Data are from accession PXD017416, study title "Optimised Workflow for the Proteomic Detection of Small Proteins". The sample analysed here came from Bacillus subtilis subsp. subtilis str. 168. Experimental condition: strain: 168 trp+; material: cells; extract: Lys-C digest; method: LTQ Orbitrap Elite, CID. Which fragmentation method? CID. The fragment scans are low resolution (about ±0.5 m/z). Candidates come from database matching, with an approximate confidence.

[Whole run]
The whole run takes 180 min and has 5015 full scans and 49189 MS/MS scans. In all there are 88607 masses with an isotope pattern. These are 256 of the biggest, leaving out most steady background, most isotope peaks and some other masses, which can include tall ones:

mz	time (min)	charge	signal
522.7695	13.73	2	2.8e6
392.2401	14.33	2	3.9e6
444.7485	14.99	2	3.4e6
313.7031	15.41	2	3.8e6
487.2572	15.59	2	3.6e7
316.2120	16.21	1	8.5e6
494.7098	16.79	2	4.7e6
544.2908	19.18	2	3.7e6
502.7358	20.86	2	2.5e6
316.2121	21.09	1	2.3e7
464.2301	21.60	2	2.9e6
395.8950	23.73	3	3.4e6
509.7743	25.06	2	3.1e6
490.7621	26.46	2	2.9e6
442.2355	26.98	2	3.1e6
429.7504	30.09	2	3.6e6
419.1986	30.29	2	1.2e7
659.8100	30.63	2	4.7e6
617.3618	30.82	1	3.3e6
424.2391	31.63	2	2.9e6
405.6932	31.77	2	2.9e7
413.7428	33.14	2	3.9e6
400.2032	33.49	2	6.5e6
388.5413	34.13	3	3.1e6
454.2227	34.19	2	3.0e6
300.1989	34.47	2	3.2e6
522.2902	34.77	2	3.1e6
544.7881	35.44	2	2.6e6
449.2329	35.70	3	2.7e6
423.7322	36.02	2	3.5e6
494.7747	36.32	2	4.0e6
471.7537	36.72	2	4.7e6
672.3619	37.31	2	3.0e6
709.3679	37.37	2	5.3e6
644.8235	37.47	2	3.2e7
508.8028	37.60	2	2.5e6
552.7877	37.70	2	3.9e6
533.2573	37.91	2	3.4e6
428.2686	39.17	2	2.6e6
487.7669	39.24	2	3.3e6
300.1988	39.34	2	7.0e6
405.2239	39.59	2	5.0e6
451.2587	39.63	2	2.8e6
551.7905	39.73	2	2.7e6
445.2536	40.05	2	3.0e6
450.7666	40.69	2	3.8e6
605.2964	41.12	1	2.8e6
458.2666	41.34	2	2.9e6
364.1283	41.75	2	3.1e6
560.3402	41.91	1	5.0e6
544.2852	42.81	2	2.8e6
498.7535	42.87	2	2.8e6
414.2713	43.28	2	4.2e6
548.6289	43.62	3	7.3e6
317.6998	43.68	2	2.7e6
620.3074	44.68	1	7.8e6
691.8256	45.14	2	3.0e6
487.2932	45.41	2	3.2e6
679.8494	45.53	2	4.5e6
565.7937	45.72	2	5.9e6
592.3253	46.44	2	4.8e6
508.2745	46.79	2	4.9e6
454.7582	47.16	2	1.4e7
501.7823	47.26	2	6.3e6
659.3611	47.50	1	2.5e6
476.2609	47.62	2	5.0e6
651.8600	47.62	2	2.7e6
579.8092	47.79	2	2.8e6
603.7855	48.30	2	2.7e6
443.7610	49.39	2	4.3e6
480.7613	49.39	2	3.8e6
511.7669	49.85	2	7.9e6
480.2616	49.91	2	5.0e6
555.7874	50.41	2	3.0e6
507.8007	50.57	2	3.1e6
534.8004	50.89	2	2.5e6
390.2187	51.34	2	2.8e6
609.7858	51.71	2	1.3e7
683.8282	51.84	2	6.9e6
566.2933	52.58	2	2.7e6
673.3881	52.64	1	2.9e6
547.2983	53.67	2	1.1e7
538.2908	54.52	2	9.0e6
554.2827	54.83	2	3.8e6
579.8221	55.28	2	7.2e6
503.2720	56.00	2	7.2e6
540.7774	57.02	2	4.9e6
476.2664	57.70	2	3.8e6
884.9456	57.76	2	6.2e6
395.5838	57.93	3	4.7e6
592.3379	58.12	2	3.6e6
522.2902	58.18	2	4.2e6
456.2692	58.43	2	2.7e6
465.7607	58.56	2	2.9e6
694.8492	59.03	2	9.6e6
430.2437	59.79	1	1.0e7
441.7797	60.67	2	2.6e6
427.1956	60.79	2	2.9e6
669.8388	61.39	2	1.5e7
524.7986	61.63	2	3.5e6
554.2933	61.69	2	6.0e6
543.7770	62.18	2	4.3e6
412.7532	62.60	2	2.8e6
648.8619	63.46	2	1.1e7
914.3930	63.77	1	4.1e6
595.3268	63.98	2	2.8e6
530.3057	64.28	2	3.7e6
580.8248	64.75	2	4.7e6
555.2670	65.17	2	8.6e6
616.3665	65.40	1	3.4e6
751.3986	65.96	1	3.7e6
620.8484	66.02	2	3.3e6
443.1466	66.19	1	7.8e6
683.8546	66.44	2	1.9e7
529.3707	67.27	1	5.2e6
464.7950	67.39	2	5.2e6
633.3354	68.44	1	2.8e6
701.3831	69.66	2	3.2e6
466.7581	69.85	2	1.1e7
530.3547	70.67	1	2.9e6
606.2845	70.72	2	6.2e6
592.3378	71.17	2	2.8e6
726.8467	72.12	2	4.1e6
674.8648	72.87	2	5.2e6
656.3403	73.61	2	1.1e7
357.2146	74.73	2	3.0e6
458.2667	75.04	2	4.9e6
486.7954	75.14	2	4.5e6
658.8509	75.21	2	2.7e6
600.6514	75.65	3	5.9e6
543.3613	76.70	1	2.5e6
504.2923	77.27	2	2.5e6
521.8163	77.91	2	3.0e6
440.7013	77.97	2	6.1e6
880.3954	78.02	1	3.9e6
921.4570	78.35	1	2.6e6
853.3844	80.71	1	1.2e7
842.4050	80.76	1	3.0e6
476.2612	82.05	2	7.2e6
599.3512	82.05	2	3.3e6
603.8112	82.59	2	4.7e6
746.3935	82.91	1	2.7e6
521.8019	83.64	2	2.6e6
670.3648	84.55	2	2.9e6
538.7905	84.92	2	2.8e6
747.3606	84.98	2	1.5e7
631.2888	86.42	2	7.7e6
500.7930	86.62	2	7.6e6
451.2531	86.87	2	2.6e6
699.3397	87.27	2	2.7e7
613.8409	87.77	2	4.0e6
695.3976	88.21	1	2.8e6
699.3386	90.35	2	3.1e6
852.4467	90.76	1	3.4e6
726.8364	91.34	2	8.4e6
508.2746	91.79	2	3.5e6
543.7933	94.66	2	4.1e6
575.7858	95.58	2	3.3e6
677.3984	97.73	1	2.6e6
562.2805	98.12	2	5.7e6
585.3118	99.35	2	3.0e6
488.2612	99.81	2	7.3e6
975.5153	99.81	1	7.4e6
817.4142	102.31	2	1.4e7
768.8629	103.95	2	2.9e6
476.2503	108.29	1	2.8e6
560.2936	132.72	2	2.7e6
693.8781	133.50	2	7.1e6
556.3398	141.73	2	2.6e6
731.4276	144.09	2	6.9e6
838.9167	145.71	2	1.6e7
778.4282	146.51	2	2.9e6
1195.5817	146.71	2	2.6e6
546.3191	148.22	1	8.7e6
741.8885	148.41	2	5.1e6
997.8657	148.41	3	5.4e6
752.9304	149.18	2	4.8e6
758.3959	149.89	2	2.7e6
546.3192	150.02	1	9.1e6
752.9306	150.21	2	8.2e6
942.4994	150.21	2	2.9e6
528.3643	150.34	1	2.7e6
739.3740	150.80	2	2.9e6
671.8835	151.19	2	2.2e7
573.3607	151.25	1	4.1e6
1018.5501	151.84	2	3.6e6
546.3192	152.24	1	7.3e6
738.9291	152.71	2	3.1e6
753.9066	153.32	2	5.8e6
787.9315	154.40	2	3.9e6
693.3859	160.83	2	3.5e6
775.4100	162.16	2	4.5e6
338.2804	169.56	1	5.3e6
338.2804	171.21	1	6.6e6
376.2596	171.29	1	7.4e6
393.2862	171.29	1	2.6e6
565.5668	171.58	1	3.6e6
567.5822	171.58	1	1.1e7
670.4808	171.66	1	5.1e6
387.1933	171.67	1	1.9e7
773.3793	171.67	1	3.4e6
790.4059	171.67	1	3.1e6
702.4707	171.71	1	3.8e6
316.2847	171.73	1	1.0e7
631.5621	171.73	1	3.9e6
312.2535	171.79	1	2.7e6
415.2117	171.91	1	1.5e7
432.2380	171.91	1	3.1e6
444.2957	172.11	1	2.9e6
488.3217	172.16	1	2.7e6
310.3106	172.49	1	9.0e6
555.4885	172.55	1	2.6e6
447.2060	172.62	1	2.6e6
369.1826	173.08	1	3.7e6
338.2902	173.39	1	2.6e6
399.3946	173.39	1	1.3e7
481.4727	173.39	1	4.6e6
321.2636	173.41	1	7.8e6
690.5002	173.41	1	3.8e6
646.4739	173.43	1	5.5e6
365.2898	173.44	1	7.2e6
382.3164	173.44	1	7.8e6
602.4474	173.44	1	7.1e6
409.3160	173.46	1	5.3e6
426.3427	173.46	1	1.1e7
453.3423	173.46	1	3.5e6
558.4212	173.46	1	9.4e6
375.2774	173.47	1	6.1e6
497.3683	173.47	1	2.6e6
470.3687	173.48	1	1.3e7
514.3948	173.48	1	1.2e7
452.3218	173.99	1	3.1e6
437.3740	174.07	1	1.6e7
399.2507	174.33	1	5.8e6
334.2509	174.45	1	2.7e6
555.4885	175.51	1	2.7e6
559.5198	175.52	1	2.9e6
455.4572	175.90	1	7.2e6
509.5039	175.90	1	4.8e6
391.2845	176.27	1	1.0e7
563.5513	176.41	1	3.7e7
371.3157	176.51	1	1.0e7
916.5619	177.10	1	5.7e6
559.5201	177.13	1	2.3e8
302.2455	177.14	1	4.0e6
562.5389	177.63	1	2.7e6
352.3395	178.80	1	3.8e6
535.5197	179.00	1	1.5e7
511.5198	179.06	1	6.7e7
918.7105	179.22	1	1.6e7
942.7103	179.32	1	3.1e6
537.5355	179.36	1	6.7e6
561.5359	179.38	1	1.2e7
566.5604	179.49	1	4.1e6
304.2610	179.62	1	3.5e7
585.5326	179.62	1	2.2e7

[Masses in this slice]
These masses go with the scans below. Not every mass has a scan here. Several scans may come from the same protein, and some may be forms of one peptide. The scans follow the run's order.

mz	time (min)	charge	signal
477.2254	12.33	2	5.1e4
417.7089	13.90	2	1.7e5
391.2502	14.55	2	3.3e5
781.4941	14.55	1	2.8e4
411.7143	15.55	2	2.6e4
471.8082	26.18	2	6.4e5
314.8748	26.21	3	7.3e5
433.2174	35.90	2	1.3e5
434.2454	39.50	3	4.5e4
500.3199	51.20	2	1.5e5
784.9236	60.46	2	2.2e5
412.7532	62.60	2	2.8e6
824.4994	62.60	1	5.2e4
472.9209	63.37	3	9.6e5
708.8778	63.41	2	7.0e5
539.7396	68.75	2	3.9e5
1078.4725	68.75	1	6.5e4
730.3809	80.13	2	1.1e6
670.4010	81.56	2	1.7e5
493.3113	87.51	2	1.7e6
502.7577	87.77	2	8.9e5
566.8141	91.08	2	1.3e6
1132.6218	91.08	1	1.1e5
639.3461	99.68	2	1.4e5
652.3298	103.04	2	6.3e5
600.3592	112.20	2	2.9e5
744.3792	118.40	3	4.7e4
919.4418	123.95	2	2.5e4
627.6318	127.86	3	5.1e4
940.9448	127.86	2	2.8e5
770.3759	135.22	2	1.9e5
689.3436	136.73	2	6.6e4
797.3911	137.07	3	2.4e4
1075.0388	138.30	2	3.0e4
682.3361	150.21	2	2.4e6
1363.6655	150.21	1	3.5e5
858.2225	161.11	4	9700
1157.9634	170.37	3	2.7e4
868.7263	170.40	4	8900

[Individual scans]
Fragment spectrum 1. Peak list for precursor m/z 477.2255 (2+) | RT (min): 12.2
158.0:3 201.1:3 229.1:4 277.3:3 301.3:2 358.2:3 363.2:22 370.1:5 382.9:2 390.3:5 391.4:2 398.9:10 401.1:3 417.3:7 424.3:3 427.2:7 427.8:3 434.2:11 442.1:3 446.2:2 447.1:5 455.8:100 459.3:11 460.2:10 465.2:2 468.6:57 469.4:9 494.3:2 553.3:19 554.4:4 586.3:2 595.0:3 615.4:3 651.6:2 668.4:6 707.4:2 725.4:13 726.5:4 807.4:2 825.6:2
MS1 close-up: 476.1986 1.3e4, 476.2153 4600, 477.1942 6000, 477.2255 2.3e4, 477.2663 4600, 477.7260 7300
Possible sequences:
1) [Carbamyl]-GGAGDYSRK, 0.85
What each peak is: b2 158.0, a3 201.1, b3 229.1, y4++ 277.3, y6++ 363.2, y3 390.3, y7++ 398.9, b5 401.1, y8++ 427.2, precursor-H2O++ 468.6, y4 553.3, y4 isotope 554.4, y5 668.4, y6-H2O 707.4, y6 725.4, y6 isotope 726.5, b8 807.4

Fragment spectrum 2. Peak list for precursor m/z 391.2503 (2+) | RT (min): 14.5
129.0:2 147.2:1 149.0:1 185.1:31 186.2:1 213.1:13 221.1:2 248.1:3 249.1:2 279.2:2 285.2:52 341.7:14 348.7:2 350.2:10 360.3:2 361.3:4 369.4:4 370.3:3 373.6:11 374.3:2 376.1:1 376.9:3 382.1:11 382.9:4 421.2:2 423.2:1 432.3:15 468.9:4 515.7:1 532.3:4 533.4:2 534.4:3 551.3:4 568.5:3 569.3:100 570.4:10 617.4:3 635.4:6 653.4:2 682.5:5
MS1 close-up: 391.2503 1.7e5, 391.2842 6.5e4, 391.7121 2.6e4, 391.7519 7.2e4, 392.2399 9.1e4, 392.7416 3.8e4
Possible sequences:
1) VIHALTK, 0.99
What each peak is: y1-H2O 129.0, a2 185.1, b2 213.1, y2 248.1, y5++ 285.2, y6++ 341.7, b3 350.2, y3 361.3, precursor-H2O++ 382.1, y4 432.3, b5 534.4, y5-H2O 551.3, y5 569.3, y5 isotope 570.4, b6-H2O 617.4, b6 635.4, y6 682.5

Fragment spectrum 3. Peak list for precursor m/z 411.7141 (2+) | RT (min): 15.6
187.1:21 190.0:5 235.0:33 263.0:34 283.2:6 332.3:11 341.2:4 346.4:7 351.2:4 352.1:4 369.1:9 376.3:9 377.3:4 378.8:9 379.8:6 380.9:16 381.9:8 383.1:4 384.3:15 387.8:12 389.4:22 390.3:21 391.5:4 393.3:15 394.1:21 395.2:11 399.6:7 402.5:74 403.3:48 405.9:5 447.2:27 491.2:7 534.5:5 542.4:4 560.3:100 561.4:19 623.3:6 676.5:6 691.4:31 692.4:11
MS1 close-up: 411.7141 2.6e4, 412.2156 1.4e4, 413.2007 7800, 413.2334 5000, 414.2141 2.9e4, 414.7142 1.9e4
Possible sequences:
1) MMIDGKK, 0.98
What each peak is: a2 235.0, b2 263.0, y3 332.3, y6++ 346.4, b3 376.3, precursor-H2O++ 402.5, y4 447.2, b4 491.2, y5-H2O 542.4, y5 560.3, y5 isotope 561.4, b6 676.5, y6 691.4, y6 isotope 692.4

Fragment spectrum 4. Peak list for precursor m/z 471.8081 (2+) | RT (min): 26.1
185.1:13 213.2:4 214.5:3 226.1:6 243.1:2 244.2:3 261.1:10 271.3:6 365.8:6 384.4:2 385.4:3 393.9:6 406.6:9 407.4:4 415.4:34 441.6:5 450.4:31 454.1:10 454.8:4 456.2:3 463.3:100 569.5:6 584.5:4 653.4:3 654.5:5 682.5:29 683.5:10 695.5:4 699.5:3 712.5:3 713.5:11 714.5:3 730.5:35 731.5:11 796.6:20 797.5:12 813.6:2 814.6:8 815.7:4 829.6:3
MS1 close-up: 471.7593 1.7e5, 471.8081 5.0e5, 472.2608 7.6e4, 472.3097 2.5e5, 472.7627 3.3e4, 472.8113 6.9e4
Possible sequences:
1) LVSRLINK, 0.99
What each peak is: a2 185.1, b2 213.2, y2-H2O 243.1, y2 261.1, y6++ 365.8, y7++ 415.4, b4 456.2, b5 569.5, a6 654.5, b6 682.5, b6 isotope 683.5, y6-H2O 712.5, y6-NH3 713.5, y6-NH3 isotope 714.5, y6 730.5, y6 isotope 731.5, b7 796.6, b7 isotope 797.5, y7 829.6

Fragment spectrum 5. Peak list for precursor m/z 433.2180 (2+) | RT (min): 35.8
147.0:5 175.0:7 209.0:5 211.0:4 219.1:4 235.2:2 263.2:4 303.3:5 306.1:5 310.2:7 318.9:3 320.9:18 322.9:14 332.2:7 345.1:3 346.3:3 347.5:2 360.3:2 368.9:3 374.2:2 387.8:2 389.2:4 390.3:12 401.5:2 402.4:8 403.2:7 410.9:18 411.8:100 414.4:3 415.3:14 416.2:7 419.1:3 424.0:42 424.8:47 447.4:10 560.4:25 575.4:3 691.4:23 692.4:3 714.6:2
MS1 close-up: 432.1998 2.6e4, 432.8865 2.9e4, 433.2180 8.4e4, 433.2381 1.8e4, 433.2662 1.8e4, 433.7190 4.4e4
Relative to scan 3, the neutral mass is about 43.01 Da heavier. The peaks in common include that scan's y3, y4, y5 and y6. Shifted by that mass: that scan's b2 to 306.1, b3 to 419.1.
Possible sequences:
1) [Carbamyl]-MMIDGKK, 0.85
What each peak is: b1 175.0, b2 306.1, y3 332.2, b3 419.1, precursor-H2O++ 424.0, y4 447.4, y5 560.4, y6 691.4, y6 isotope 692.4

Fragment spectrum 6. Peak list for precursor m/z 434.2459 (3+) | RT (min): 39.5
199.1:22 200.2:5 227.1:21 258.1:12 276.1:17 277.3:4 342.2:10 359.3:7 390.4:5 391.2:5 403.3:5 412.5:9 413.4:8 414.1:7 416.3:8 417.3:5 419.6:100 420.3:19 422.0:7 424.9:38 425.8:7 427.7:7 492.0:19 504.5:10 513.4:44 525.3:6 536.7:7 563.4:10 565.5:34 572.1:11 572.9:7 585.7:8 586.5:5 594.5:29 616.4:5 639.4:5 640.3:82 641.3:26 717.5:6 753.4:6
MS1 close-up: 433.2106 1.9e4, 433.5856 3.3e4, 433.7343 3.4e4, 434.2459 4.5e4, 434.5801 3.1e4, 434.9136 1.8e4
Possible sequences: unassigned

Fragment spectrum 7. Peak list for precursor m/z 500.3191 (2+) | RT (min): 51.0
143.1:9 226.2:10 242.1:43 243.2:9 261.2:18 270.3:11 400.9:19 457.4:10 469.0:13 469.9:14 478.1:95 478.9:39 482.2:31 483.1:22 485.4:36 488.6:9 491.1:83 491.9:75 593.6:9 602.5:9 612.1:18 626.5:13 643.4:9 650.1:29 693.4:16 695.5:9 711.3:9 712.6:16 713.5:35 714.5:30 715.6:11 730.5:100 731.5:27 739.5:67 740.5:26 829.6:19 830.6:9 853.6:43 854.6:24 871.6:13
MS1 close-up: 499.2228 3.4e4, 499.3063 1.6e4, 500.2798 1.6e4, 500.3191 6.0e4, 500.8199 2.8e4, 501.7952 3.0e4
Against scan 4, the neutral mass is about 57.02 Da heavier. Recurring here: scan 4's y2, y6 and y7. Shifted by that mass: scan 4's b2 to 270.3, b5 to 626.5, b6 to 739.5, b7 to 853.6.
Possible sequences:
1) [Carbamidomethyl]-LVSRLINK, 0.75
What each peak is: a1 143.1, a2 242.1, y2 261.2, b2 270.3, precursor-H2O++ 491.1, b5 626.5, y5 643.4, y6 730.5, y6 isotope 731.5, b6 739.5, b6 isotope 740.5, y7 829.6, y7 isotope 830.6, b7 853.6, b7 isotope 854.6

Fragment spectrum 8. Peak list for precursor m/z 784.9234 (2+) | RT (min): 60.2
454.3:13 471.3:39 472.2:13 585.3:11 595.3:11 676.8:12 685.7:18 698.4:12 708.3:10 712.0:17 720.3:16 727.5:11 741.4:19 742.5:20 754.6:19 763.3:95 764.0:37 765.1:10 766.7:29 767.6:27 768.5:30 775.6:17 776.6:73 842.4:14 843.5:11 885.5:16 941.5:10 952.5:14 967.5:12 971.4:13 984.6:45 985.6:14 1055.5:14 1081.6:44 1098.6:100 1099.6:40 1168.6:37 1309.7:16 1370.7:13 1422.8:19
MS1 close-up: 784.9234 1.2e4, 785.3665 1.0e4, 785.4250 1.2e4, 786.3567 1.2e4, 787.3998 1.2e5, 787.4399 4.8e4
Possible sequences: none found

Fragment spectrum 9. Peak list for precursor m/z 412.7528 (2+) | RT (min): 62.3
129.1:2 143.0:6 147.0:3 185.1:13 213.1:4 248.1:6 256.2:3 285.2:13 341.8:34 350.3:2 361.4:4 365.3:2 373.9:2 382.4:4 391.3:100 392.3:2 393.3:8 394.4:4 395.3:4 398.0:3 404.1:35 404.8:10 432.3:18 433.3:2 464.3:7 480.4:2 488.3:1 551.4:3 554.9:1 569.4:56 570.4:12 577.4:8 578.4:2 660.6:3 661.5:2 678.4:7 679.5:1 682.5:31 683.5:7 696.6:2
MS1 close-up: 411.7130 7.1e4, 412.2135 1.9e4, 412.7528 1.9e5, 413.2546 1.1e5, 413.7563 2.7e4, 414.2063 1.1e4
Relative to scan 2, the neutral mass is about 43.00 Da heavier. Recurring here: that scan's y2, y3, y4, y5, y5++, y6 and y6++. Moved by the same mass: that scan's b2 to 256.2, b3 to 393.3, b5 to 577.4, b6 to 678.4.
Possible sequences:
1) [Carbamyl]-VIHALTK, 0.85
What each peak is: y1-H2O 129.1, b1 143.0, y2 248.1, b2 256.2, y5++ 285.2, y6++ 341.8, y3 361.4, a3 365.3, b3 393.3, precursor-H2O++ 404.1, y4 432.3, y4 isotope 433.3, b4 464.3, y5-H2O 551.4, y5 569.4, y5 isotope 570.4, b5 577.4, b5 isotope 578.4, b6-H2O 660.6, b6-H2O isotope 661.5, b6 678.4, b6 isotope 679.5, y6 682.5, y6 isotope 683.5

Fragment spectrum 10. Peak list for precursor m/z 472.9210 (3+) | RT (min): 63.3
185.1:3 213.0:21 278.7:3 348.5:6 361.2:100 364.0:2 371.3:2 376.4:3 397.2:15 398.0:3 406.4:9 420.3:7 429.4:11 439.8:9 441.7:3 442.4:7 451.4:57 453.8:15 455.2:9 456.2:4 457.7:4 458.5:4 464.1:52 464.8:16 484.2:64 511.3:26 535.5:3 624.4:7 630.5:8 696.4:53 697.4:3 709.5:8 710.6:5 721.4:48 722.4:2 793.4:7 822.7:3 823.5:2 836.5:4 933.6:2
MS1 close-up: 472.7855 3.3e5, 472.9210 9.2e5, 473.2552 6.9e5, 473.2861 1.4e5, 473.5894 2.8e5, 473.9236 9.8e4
Possible sequences:
1) RDVLPDPIYNSK, 0.99
What each peak is: y6++ 361.2, b3 371.3, b7++ 397.2, b8++ 453.8, b4 484.2, y4 511.3, b9++ 535.5, y5 624.4, b6 696.4, b6 isotope 697.4, y6 721.4, y6 isotope 722.4, b7 793.4, y7 836.5

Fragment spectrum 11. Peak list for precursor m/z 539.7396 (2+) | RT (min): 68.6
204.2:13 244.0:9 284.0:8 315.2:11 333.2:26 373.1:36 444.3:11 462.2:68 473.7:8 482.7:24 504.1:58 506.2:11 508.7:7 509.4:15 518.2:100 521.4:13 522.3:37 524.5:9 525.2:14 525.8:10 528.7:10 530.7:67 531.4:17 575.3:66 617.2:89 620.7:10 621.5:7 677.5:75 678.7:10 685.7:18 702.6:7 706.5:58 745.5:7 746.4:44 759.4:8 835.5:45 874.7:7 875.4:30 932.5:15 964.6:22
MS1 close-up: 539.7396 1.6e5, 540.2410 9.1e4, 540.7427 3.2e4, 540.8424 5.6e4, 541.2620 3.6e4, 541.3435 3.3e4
Possible sequences:
1) [Carbamyl]-AEEMIEEGK, 0.90
What each peak is: y2 204.2, b2 244.0, y3-H2O 315.2, y3 333.2, b3 373.1, y4-H2O 444.3, y4 462.2, y8++ 482.7, b4 504.1, precursor-H2O++ 530.7, y5 575.3, b5 617.2, y6 706.5, b6 746.4, y7 835.5, b7 875.4, b8 932.5, y8 964.6

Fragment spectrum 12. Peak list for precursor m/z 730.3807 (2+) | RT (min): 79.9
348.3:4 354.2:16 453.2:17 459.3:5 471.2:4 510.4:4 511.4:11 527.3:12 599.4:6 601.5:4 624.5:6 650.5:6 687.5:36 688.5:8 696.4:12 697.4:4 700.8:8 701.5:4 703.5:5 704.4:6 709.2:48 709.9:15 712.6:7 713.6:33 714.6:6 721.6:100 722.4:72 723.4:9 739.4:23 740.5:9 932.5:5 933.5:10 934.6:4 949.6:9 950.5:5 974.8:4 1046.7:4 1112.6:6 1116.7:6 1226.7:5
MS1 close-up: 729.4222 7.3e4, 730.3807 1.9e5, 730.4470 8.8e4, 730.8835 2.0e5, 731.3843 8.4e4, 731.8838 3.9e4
Compared with scan 10, this peptide measures about 43.01 Da heavier. Shared peaks include scan 10's y4. Moved by the same mass: scan 10's b4 to 527.3, b6 to 739.4.
Possible sequences:
1) [Carbamyl]-RDVLPDPIYNSK, 0.75
What each peak is: y3 348.3, b4-NH3 510.4, y4 511.4, b4 527.3, y6-H2O 703.5, y6-NH3 704.4, b6 739.4, b6 isotope 740.5, b8-NH3 932.5, y8 933.5, y8 isotope 934.6, b8 949.6, b8 isotope 950.5, y9 1046.7, b9 1112.6, b10 1226.7

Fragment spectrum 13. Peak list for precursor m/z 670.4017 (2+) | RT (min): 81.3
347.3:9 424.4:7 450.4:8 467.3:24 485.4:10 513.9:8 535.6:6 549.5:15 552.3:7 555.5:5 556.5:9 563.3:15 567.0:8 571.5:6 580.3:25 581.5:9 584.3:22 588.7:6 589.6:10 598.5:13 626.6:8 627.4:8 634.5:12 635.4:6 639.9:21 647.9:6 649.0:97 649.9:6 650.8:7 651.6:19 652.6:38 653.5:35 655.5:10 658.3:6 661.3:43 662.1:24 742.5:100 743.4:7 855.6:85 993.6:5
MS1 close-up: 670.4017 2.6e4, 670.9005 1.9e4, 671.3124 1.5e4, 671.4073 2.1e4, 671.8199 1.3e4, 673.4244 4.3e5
Possible sequences:
1) ELAK[Carbamyl]IAPNITVK, 0.25
2) [Carbamyl]-ELAKIAPNITVK, 0.10
What each peak is (first sequence): y3 347.3, b4-H2O 467.3, b4 485.4, y9++ 513.9, y10++ 549.5, b5-H2O 580.3, b5 598.5, precursor-H2O++ 661.3, y7 742.5, y7 isotope 743.4, y8 855.6, b9 993.6

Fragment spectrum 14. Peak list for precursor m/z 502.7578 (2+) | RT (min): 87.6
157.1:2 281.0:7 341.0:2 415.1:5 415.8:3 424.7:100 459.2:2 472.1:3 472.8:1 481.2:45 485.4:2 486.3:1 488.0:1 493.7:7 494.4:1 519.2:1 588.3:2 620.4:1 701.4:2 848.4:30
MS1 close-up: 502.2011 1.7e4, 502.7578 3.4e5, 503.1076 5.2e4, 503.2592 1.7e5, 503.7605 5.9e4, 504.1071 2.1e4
Possible sequences:
1) [Carbamyl]-IPMTSDGLK, 0.40
What each peak is: b1 157.1, y4-NH3 415.1, y8-H2O++ 415.8, y8++ 424.7, b4 486.3, precursor-H2O++ 493.7, y8 848.4

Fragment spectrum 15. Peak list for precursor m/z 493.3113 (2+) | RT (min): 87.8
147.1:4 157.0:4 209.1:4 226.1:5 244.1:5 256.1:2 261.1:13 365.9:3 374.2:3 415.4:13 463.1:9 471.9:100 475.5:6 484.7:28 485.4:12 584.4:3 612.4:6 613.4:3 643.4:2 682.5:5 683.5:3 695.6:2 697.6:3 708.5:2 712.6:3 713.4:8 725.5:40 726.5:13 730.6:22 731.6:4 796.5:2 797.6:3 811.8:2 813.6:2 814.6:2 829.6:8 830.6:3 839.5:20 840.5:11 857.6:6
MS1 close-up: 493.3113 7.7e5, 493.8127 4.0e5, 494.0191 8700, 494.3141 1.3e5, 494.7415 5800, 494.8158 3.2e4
Relative to scan 4, this peptide measures about 43.01 Da heavier. Shared peaks include that scan's y2, y6, y6++, y7 and y7++. Moved by the same mass: that scan's b2 to 256.1, b5 to 612.4, b6 to 725.5, b7 to 839.5.
Possible sequences:
1) [Carbamyl]-LVSRLINK, 0.85
What each peak is: y1 147.1, b1 157.0, b2 256.1, y2 261.1, y6++ 365.9, y3 374.2, y7++ 415.4, precursor-H2O++ 484.7, a5 584.4, b5 612.4, b5 isotope 613.4, y5 643.4, a6 697.6, b6-NH3 708.5, y6-NH3 713.4, b6 725.5, b6 isotope 726.5, y6 730.6, y6 isotope 731.6, y7 829.6, y7 isotope 830.6, b7 839.5, b7 isotope 840.5

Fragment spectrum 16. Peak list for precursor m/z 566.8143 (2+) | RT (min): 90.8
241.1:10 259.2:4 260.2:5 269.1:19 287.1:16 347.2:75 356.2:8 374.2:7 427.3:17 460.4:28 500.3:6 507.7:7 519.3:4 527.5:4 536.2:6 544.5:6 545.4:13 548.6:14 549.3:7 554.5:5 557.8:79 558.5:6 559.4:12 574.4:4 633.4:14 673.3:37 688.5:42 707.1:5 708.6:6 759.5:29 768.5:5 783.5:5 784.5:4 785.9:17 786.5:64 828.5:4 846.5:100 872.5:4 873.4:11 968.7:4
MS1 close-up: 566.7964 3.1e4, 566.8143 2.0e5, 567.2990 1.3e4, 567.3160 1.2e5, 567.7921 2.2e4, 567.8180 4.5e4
Possible sequences:
1) [Carbamyl]-GSVSAEVISLK, 0.85
What each peak is: a3 259.2, y2 260.2, b3-H2O 269.1, b3 287.1, y3 347.2, b4-H2O 356.2, b4 374.2, b5-H2O 427.3, y4 460.4, precursor-H2O++ 557.8, y5 559.4, b6 574.4, b7 673.3, y6 688.5, y7 759.5, b8-H2O 768.5, b8 786.5, y8-H2O 828.5, y8 846.5, b9 873.4

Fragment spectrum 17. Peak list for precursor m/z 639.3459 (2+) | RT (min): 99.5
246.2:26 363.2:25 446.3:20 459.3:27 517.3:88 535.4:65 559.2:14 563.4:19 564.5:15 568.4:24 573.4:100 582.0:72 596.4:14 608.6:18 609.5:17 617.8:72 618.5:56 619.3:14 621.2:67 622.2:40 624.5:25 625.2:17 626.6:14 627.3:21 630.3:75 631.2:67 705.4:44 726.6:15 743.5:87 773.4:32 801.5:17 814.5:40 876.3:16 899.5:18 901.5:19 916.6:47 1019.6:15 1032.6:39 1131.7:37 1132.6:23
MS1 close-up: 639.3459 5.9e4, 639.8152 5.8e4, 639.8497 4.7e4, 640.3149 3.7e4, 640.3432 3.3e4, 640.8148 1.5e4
Possible sequences:
1) [Carbamyl]-VFSSAVANGGVVK, 0.90
What each peak is: y2 246.2, b4-H2O 446.3, y5 459.3, b5-H2O 517.3, b5 535.4, y12++ 568.4, y6 573.4, precursor-H2O++ 630.3, b7 705.4, y8 743.5, y9 814.5, y10 901.5, b11 1032.6, b12 1131.7, b12 isotope 1132.6

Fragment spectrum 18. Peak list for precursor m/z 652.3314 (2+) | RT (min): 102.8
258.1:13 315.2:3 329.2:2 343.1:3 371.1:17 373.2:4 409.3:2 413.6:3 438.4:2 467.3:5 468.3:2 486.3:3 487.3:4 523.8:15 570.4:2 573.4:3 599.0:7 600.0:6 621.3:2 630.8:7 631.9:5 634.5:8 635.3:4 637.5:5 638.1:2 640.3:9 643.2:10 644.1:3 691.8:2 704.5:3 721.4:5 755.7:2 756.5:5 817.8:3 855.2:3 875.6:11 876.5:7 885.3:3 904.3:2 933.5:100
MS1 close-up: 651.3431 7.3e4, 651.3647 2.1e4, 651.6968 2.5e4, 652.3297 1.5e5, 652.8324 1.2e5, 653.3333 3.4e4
Relative to scan 10, the neutral mass is about 113.09 Da lighter. Shared peaks include scan 10's y6. Shifted by that mass: that scan's b3 to 258.1 (b2 here), b4 to 371.1 (b3 here).
Possible sequences:
1) [Carbamyl]-DVLPDPIYNSK, 0.85
What each peak is: b2 258.1, a3 343.1, b3 371.1, y8++ 467.3, y9++ 523.8, y10++ 573.4, precursor-H2O++ 643.2, y6 721.4, y8 933.5

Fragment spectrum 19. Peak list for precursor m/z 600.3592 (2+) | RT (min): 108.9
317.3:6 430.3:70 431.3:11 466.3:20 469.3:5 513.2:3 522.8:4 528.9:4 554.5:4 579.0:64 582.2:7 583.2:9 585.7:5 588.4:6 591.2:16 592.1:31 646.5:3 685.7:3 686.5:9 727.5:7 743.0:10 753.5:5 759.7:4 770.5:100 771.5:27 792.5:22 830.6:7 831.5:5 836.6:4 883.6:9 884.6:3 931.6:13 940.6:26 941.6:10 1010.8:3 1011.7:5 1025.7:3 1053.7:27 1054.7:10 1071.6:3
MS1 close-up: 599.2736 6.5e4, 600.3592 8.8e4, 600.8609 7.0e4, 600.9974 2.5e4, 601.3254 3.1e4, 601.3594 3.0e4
Possible sequences:
1) [Carbamyl]-AVRALTDLGIK, 0.70
What each peak is: y3 317.3, y4 430.3, y4 isotope 431.3, b5 554.5, precursor-H2O++ 591.2, y6 646.5, b7-NH3 753.5, y7 759.7, b7 770.5, b7 isotope 771.5, y8 830.6, y8 isotope 831.5, b8 883.6, b8 isotope 884.6, b9 940.6, b9 isotope 941.6, a10 1025.7, b10 1053.7, b10 isotope 1054.7

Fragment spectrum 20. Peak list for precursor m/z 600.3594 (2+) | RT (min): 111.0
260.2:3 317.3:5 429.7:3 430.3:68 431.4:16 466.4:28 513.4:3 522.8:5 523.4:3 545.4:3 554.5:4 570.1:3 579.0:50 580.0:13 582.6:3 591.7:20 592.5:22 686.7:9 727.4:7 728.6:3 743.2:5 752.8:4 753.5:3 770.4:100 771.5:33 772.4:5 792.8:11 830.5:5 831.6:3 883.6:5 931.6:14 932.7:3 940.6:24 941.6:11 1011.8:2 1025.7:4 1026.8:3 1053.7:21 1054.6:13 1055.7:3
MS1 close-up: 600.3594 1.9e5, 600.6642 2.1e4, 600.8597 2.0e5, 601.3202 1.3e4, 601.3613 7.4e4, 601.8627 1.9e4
Possible sequences:
1) [Carbamyl]-AVRALTDLGIK, 0.75
What each peak is: y2 260.2, y3 317.3, y4 430.3, y4 isotope 431.4, y5 545.4, b5 554.5, precursor-H2O++ 591.7, b7-NH3 753.5, b7 770.4, b7 isotope 771.5, y8 830.5, y8 isotope 831.6, b8 883.6, b9 940.6, b9 isotope 941.6, a10 1025.7, b10 1053.7, b10 isotope 1054.6

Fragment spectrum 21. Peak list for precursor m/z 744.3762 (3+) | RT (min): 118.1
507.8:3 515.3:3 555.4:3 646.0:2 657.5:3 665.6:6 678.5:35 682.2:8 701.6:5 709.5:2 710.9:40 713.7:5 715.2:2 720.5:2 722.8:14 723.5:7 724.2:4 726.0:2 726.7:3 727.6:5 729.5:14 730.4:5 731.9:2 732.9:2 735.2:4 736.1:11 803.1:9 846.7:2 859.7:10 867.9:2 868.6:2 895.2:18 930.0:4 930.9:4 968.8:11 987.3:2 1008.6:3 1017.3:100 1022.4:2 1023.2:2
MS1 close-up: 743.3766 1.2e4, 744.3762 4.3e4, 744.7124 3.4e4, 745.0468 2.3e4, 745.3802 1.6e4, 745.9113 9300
Possible sequences:
1) TPPFAISDQAEEVSEDVRLK, 0.90
What each peak is: y4 515.3, y18+++ 678.5, y19+++ 710.9, y14++ 803.1, y15++ 859.7, y16++ 895.2, y17++ 968.8, y18++ 1017.3

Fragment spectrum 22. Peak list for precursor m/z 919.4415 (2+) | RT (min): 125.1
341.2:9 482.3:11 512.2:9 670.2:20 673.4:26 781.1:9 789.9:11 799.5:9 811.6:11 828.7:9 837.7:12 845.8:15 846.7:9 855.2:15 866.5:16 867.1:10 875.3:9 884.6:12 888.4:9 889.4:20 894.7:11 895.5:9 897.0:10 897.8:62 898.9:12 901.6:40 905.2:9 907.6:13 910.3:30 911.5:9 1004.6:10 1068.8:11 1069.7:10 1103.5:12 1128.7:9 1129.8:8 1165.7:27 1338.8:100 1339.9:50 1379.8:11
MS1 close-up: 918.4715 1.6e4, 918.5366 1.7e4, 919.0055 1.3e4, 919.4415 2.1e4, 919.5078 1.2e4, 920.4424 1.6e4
Possible sequences:
1) ERTGNDAMEVFEQALK, 0.99
What each peak is: y8++ 482.3, b6 673.4, b14++ 789.9, y15++ 855.2, b9 1004.6, b10 1103.5, y10 1165.7, b12 1379.8

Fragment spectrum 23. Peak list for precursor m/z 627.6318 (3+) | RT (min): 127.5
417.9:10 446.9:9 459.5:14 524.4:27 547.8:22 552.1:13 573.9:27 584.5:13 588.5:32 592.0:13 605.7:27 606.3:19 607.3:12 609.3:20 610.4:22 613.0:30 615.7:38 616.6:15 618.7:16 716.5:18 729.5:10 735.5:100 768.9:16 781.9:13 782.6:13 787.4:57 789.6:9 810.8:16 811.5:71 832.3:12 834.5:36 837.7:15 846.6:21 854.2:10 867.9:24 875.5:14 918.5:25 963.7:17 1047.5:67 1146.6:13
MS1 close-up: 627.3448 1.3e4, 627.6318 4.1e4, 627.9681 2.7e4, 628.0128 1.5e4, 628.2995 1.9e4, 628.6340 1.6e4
Against scan 22, this peptide measures about 43.01 Da heavier. Shifted by that mass, divided by the ion's charge: scan 22's b6 to 716.5, b9 to 1047.5, b10 to 1146.6, b14++ to 811.5.
Possible sequences:
1) [Carbamyl]-ERTGNDAMEVFEQALK, 0.80
What each peak is: y7++ 417.9, y4 459.5, b9++ 524.4, y9++ 547.8, b10++ 573.9, y5 588.5, b6 716.5, y6 735.5, b7 787.4, b14++ 811.5, y7 834.5, b15++ 867.9, b8 918.5, y8 963.7, b9 1047.5, b10 1146.6

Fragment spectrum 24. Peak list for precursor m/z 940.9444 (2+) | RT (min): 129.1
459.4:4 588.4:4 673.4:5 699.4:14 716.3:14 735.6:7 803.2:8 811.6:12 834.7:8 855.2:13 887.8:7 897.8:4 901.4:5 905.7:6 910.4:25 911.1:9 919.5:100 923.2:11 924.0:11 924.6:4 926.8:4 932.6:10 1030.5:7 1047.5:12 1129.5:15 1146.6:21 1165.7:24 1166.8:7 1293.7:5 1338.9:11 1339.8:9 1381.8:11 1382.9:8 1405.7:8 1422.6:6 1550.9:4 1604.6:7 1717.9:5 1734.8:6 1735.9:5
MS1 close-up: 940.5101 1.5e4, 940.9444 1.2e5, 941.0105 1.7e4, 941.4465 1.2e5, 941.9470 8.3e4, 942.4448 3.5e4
Against scan 22, this peptide measures about 43.01 Da heavier. The peaks in common include scan 22's y10 and y15++. Moved by the same mass, divided by the ion's charge: scan 22's b6 to 716.3, b9 to 1047.5, b10 to 1146.6, b12 to 1422.6, b14++ to 811.6.
Possible sequences:
1) [Carbamyl]-ERTGNDAMEVFEQALK, 0.85
What each peak is: y5 588.4, b6-NH3 699.4, b6 716.3, y6 735.6, b14++ 811.6, y7 834.7, y15++ 855.2, b8-NH3 901.4, b9-NH3 1030.5, b9 1047.5, b10-NH3 1129.5, b10 1146.6, y10 1165.7, y10 isotope 1166.8, b11 1293.7, b12-NH3 1405.7, b12 1422.6, b13 1550.9, b14-NH3 1604.6, b15-NH3 1717.9, b15 1734.8, b15 isotope 1735.9

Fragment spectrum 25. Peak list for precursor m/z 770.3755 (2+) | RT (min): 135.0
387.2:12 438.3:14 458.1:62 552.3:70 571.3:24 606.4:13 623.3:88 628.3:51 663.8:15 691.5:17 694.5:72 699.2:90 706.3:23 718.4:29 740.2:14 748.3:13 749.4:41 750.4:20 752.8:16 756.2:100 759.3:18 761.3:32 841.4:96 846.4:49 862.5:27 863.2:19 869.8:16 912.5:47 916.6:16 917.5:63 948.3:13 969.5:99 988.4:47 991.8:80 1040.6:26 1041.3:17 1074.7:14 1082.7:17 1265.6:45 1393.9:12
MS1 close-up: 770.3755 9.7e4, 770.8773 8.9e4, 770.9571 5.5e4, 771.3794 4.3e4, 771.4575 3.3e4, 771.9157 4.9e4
Possible sequences:
1) [Carbamyl]-DIDALGAFAANYGAK, 0.90
What each peak is: b3 387.2, y4 438.3, b4 458.1, y5 552.3, b5 571.3, y6 623.3, b6 628.3, y14++ 691.5, y7 694.5, b7 699.2, precursor-H2O++ 761.3, y8 841.4, b8 846.4, y9 912.5, b9 917.5, y10 969.5, b10 988.4, y11 1082.7, b12 1265.6

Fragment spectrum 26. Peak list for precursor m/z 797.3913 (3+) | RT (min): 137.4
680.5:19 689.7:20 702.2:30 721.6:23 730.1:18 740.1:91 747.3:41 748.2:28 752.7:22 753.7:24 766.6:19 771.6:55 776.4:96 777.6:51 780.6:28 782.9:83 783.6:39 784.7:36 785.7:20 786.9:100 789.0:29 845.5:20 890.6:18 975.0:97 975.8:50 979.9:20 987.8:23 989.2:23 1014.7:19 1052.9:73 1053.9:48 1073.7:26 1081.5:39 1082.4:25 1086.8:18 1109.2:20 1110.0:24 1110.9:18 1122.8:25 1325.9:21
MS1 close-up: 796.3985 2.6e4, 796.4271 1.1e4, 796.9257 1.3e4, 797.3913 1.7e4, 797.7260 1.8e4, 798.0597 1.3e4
Possible sequences: no confident match

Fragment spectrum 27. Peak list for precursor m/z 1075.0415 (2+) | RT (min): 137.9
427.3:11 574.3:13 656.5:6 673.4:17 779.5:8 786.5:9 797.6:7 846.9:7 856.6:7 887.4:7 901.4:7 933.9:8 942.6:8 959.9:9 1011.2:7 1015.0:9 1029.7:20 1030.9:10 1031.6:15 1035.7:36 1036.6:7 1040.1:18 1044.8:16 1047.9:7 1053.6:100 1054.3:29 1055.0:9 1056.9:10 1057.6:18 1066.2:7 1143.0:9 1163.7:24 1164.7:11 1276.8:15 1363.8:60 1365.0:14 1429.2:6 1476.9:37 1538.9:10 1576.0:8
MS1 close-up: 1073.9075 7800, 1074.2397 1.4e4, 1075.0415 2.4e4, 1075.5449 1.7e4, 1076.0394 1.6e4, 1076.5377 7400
Possible sequences:
1) [Carbamyl]-GSVSAEVISLKAEEMIEEGK, 0.30
What each peak is: b5-H2O 427.3, b6 574.3, b7-NH3 656.5, b7 673.4, b8 786.5, b9-NH3 856.6, y9 1035.7, y9 isotope 1036.6, precursor-H2O++ 1066.2, y10 1163.7, y10 isotope 1164.7, y11 1276.8, y12 1363.8, y12 isotope 1365.0, y13 1476.9, y14 1576.0

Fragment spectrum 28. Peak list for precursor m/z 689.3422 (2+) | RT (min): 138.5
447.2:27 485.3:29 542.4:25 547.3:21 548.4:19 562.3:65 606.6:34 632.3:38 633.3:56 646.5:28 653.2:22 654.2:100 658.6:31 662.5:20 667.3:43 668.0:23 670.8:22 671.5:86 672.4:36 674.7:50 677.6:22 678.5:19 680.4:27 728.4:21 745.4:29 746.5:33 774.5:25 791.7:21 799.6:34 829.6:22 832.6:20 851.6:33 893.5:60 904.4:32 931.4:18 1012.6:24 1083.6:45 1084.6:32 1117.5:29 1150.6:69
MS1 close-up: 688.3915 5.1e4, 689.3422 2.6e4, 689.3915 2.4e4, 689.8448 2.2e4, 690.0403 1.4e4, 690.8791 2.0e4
Possible sequences:
1) [Carbamidomethyl]-GIEQFLADWNK, 0.70
What each peak is: y3 447.2, b4 485.3, y4 562.3, b5 632.3, y5 633.3, precursor-H2O++ 680.4, b6-NH3 or y6-H2O 728.4, b6 745.4, y6 746.5, y7 893.5, b8 931.4, b9 1117.5, y9 1150.6

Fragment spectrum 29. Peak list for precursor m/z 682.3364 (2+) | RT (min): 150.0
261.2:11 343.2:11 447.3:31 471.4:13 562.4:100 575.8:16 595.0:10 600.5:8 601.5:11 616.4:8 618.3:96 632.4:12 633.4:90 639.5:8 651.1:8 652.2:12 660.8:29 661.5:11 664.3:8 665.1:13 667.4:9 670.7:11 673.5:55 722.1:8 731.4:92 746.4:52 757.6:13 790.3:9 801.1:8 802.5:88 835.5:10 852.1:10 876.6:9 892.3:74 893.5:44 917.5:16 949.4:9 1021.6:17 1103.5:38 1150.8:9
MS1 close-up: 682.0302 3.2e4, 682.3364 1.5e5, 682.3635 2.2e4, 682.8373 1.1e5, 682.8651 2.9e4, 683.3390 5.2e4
Possible sequences:
1) [Carbamyl]-GIEQFLADWNK, 0.90
What each peak is: y2 261.2, b3 343.2, y3 447.3, b4 471.4, y4 562.4, y9++ 575.8, y5-NH3 616.4, b5 618.3, y10++ 632.4, y5 633.4, precursor-H2O++ 673.5, b6 731.4, y6 746.4, b7 802.5, y7 893.5, b8 917.5, y8 1021.6, b9 1103.5, y9 1150.8

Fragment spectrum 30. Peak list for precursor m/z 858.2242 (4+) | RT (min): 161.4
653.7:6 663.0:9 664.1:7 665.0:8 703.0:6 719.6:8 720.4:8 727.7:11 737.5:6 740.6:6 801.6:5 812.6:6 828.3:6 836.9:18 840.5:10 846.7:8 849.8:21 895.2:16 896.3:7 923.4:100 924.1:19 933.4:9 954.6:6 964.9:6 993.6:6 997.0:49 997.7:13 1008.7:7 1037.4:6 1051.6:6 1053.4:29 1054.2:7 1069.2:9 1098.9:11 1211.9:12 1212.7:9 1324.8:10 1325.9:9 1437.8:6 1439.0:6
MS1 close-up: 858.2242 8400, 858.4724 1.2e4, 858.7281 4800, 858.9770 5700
Possible sequences:
1) LIEALDAAEGDLLLFGADQFEVVAASLGALRLK as its M+1 isotope, 0.85
What each peak is: y19+++ 665.0, y21+++ 740.6, y15++ 801.6, b16-H2O++ 812.6, y18++ 923.4, y19++ 997.0, y20++ 1053.4, y11 1098.9, b12 1211.9, b13 1324.8, b13 isotope 1325.9, b14 1437.8

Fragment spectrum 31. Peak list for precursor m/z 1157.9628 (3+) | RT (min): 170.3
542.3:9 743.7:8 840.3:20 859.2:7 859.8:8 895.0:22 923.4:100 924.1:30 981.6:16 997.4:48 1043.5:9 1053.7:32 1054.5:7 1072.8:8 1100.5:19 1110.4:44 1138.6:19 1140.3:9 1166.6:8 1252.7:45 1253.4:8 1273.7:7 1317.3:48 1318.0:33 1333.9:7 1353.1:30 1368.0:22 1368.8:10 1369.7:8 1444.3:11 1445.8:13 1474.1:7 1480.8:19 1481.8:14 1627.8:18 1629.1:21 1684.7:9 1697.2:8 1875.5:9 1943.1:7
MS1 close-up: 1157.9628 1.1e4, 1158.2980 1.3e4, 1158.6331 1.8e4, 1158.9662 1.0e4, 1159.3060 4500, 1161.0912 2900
Possible sequences:
1) [Carbamyl]-LIEALDAAEGDLLLFGADQFEVVAASLGALRLK, 0.30
What each peak is: b8 840.3, y16++ 859.2, y18++ 923.4, y10-H2O 981.6, y22++ 1166.6, y14 1474.1, b14 1480.8, b14 isotope 1481.8, b15 1627.8, b16 1684.7

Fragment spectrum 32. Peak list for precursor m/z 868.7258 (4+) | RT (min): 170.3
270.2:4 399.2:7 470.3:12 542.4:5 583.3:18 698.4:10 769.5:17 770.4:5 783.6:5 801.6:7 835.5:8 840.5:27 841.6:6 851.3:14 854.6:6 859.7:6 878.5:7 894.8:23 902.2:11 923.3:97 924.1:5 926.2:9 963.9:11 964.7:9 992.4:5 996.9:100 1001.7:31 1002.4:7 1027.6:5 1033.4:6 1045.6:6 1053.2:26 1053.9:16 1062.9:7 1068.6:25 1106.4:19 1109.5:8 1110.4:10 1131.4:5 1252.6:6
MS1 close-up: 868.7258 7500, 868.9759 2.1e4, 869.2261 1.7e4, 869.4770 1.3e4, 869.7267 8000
Possible sequences:
1) [Carbamyl]-LIEALDAAEGDLLLFGADQFEVVAASLGALRLK, 0.90
What each peak is: b2 270.2, b4 470.3, b5 583.3, b6 698.4, b7 769.5, y15++ 801.6, y24+++ 835.5, b8 840.5, b8 isotope 841.6, y17++ 894.8, y26+++ 902.2, y18++ 923.3, y28+++ 963.9, y19++ 996.9, y29+++ 1001.7, y20++ 1053.2, y31+++ 1068.6, y32+++ 1106.4

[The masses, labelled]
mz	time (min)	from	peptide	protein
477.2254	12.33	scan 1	[Carbamyl]-GGAGDYSRK	aspS
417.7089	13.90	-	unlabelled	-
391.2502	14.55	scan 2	VIHALTK	tal
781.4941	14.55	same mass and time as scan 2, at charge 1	VIHALTK	tal
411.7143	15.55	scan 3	MMIDGKK	rpsG
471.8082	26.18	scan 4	LVSRLINK	rpsG
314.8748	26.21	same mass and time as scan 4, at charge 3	LVSRLINK	rpsG
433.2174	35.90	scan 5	[Carbamyl]-MMIDGKK	rpsG
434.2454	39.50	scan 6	unlabelled	-
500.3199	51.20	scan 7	[Carbamidomethyl]-LVSRLINK (uncertain)	rpsG, if the peptide is right
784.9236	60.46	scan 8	unlabelled	-
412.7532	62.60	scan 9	[Carbamyl]-VIHALTK	tal
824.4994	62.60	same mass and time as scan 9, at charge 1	[Carbamyl]-VIHALTK	tal
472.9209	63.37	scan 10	RDVLPDPIYNSK	rpsG
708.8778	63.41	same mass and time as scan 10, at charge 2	RDVLPDPIYNSK	rpsG
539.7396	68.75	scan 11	[Carbamyl]-AEEMIEEGK	tal
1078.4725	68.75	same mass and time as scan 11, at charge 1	[Carbamyl]-AEEMIEEGK	tal
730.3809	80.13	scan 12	[Carbamyl]-RDVLPDPIYNSK (uncertain)	rpsG, if the peptide is right
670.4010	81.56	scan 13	ELAK[Carbamyl]IAPNITVK (only a guess)	tal, if the peptide is right
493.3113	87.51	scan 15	[Carbamyl]-LVSRLINK	rpsG
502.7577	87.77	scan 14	[Carbamyl]-IPMTSDGLK (only a guess)	tal, if the peptide is right
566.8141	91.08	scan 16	[Carbamyl]-GSVSAEVISLK	tal
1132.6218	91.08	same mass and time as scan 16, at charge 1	[Carbamyl]-GSVSAEVISLK	tal
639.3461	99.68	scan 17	[Carbamyl]-VFSSAVANGGVVK	aspS
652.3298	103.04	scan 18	[Carbamyl]-DVLPDPIYNSK	rpsG
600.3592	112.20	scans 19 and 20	[Carbamyl]-AVRALTDLGIK (uncertain)	tal, if the peptide is right
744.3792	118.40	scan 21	TPPFAISDQAEEVSEDVRLK	aspS
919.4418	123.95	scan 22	ERTGNDAMEVFEQALK	rpsG
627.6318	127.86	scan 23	[Carbamyl]-ERTGNDAMEVFEQALK (uncertain)	rpsG, if the peptide is right
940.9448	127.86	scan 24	[Carbamyl]-ERTGNDAMEVFEQALK	rpsG
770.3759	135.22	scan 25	[Carbamyl]-DIDALGAFAANYGAK	aspS
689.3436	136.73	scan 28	[Carbamidomethyl]-GIEQFLADWNK (uncertain)	tal, if the peptide is right
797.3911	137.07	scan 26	unlabelled	-
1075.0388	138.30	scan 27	[Carbamyl]-GSVSAEVISLKAEEMIEEGK (only a guess)	tal, if the peptide is right
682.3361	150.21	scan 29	[Carbamyl]-GIEQFLADWNK	tal
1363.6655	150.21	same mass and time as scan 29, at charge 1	[Carbamyl]-GIEQFLADWNK	tal
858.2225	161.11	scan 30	LIEALDAAEGDLLLFGADQFEVVAASLGALRLK as its M+1 isotope	aspS
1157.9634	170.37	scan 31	[Carbamyl]-LIEALDAAEGDLLLFGADQFEVVAASLGALRLK (only a guess)	aspS, if the peptide is right
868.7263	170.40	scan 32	[Carbamyl]-LIEALDAAEGDLLLFGADQFEVVAASLGALRLK	aspS

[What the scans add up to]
- Scans 1, 17, 21, 25, 30 and 32: 5 peptides of Aspartate--tRNA(Asp/Asn) ligase (aspS, O32038). These scans cover residues 110-129, 313-325, 331-354 and 382-414 of its 592 residues. Scan 31 may belong here too.
- Scans 2, 9, 11, 16 and 29: 4 peptides of Transaldolase (tal, P19669). These scans cover residues 53-72, 189-195 and 202-212 of its 212 residues. Scans 13, 14, 19, 20, 27 and 28 may belong here too.
- Scans 3, 4, 5, 10, 15, 18, 22 and 24: 5 peptides of Small ribosomal subunit protein uS7 (rpsG, P21469). These scans cover residues 10-36 and 52-67 of its 156 residues. Scans 7, 12 and 23 may belong here too.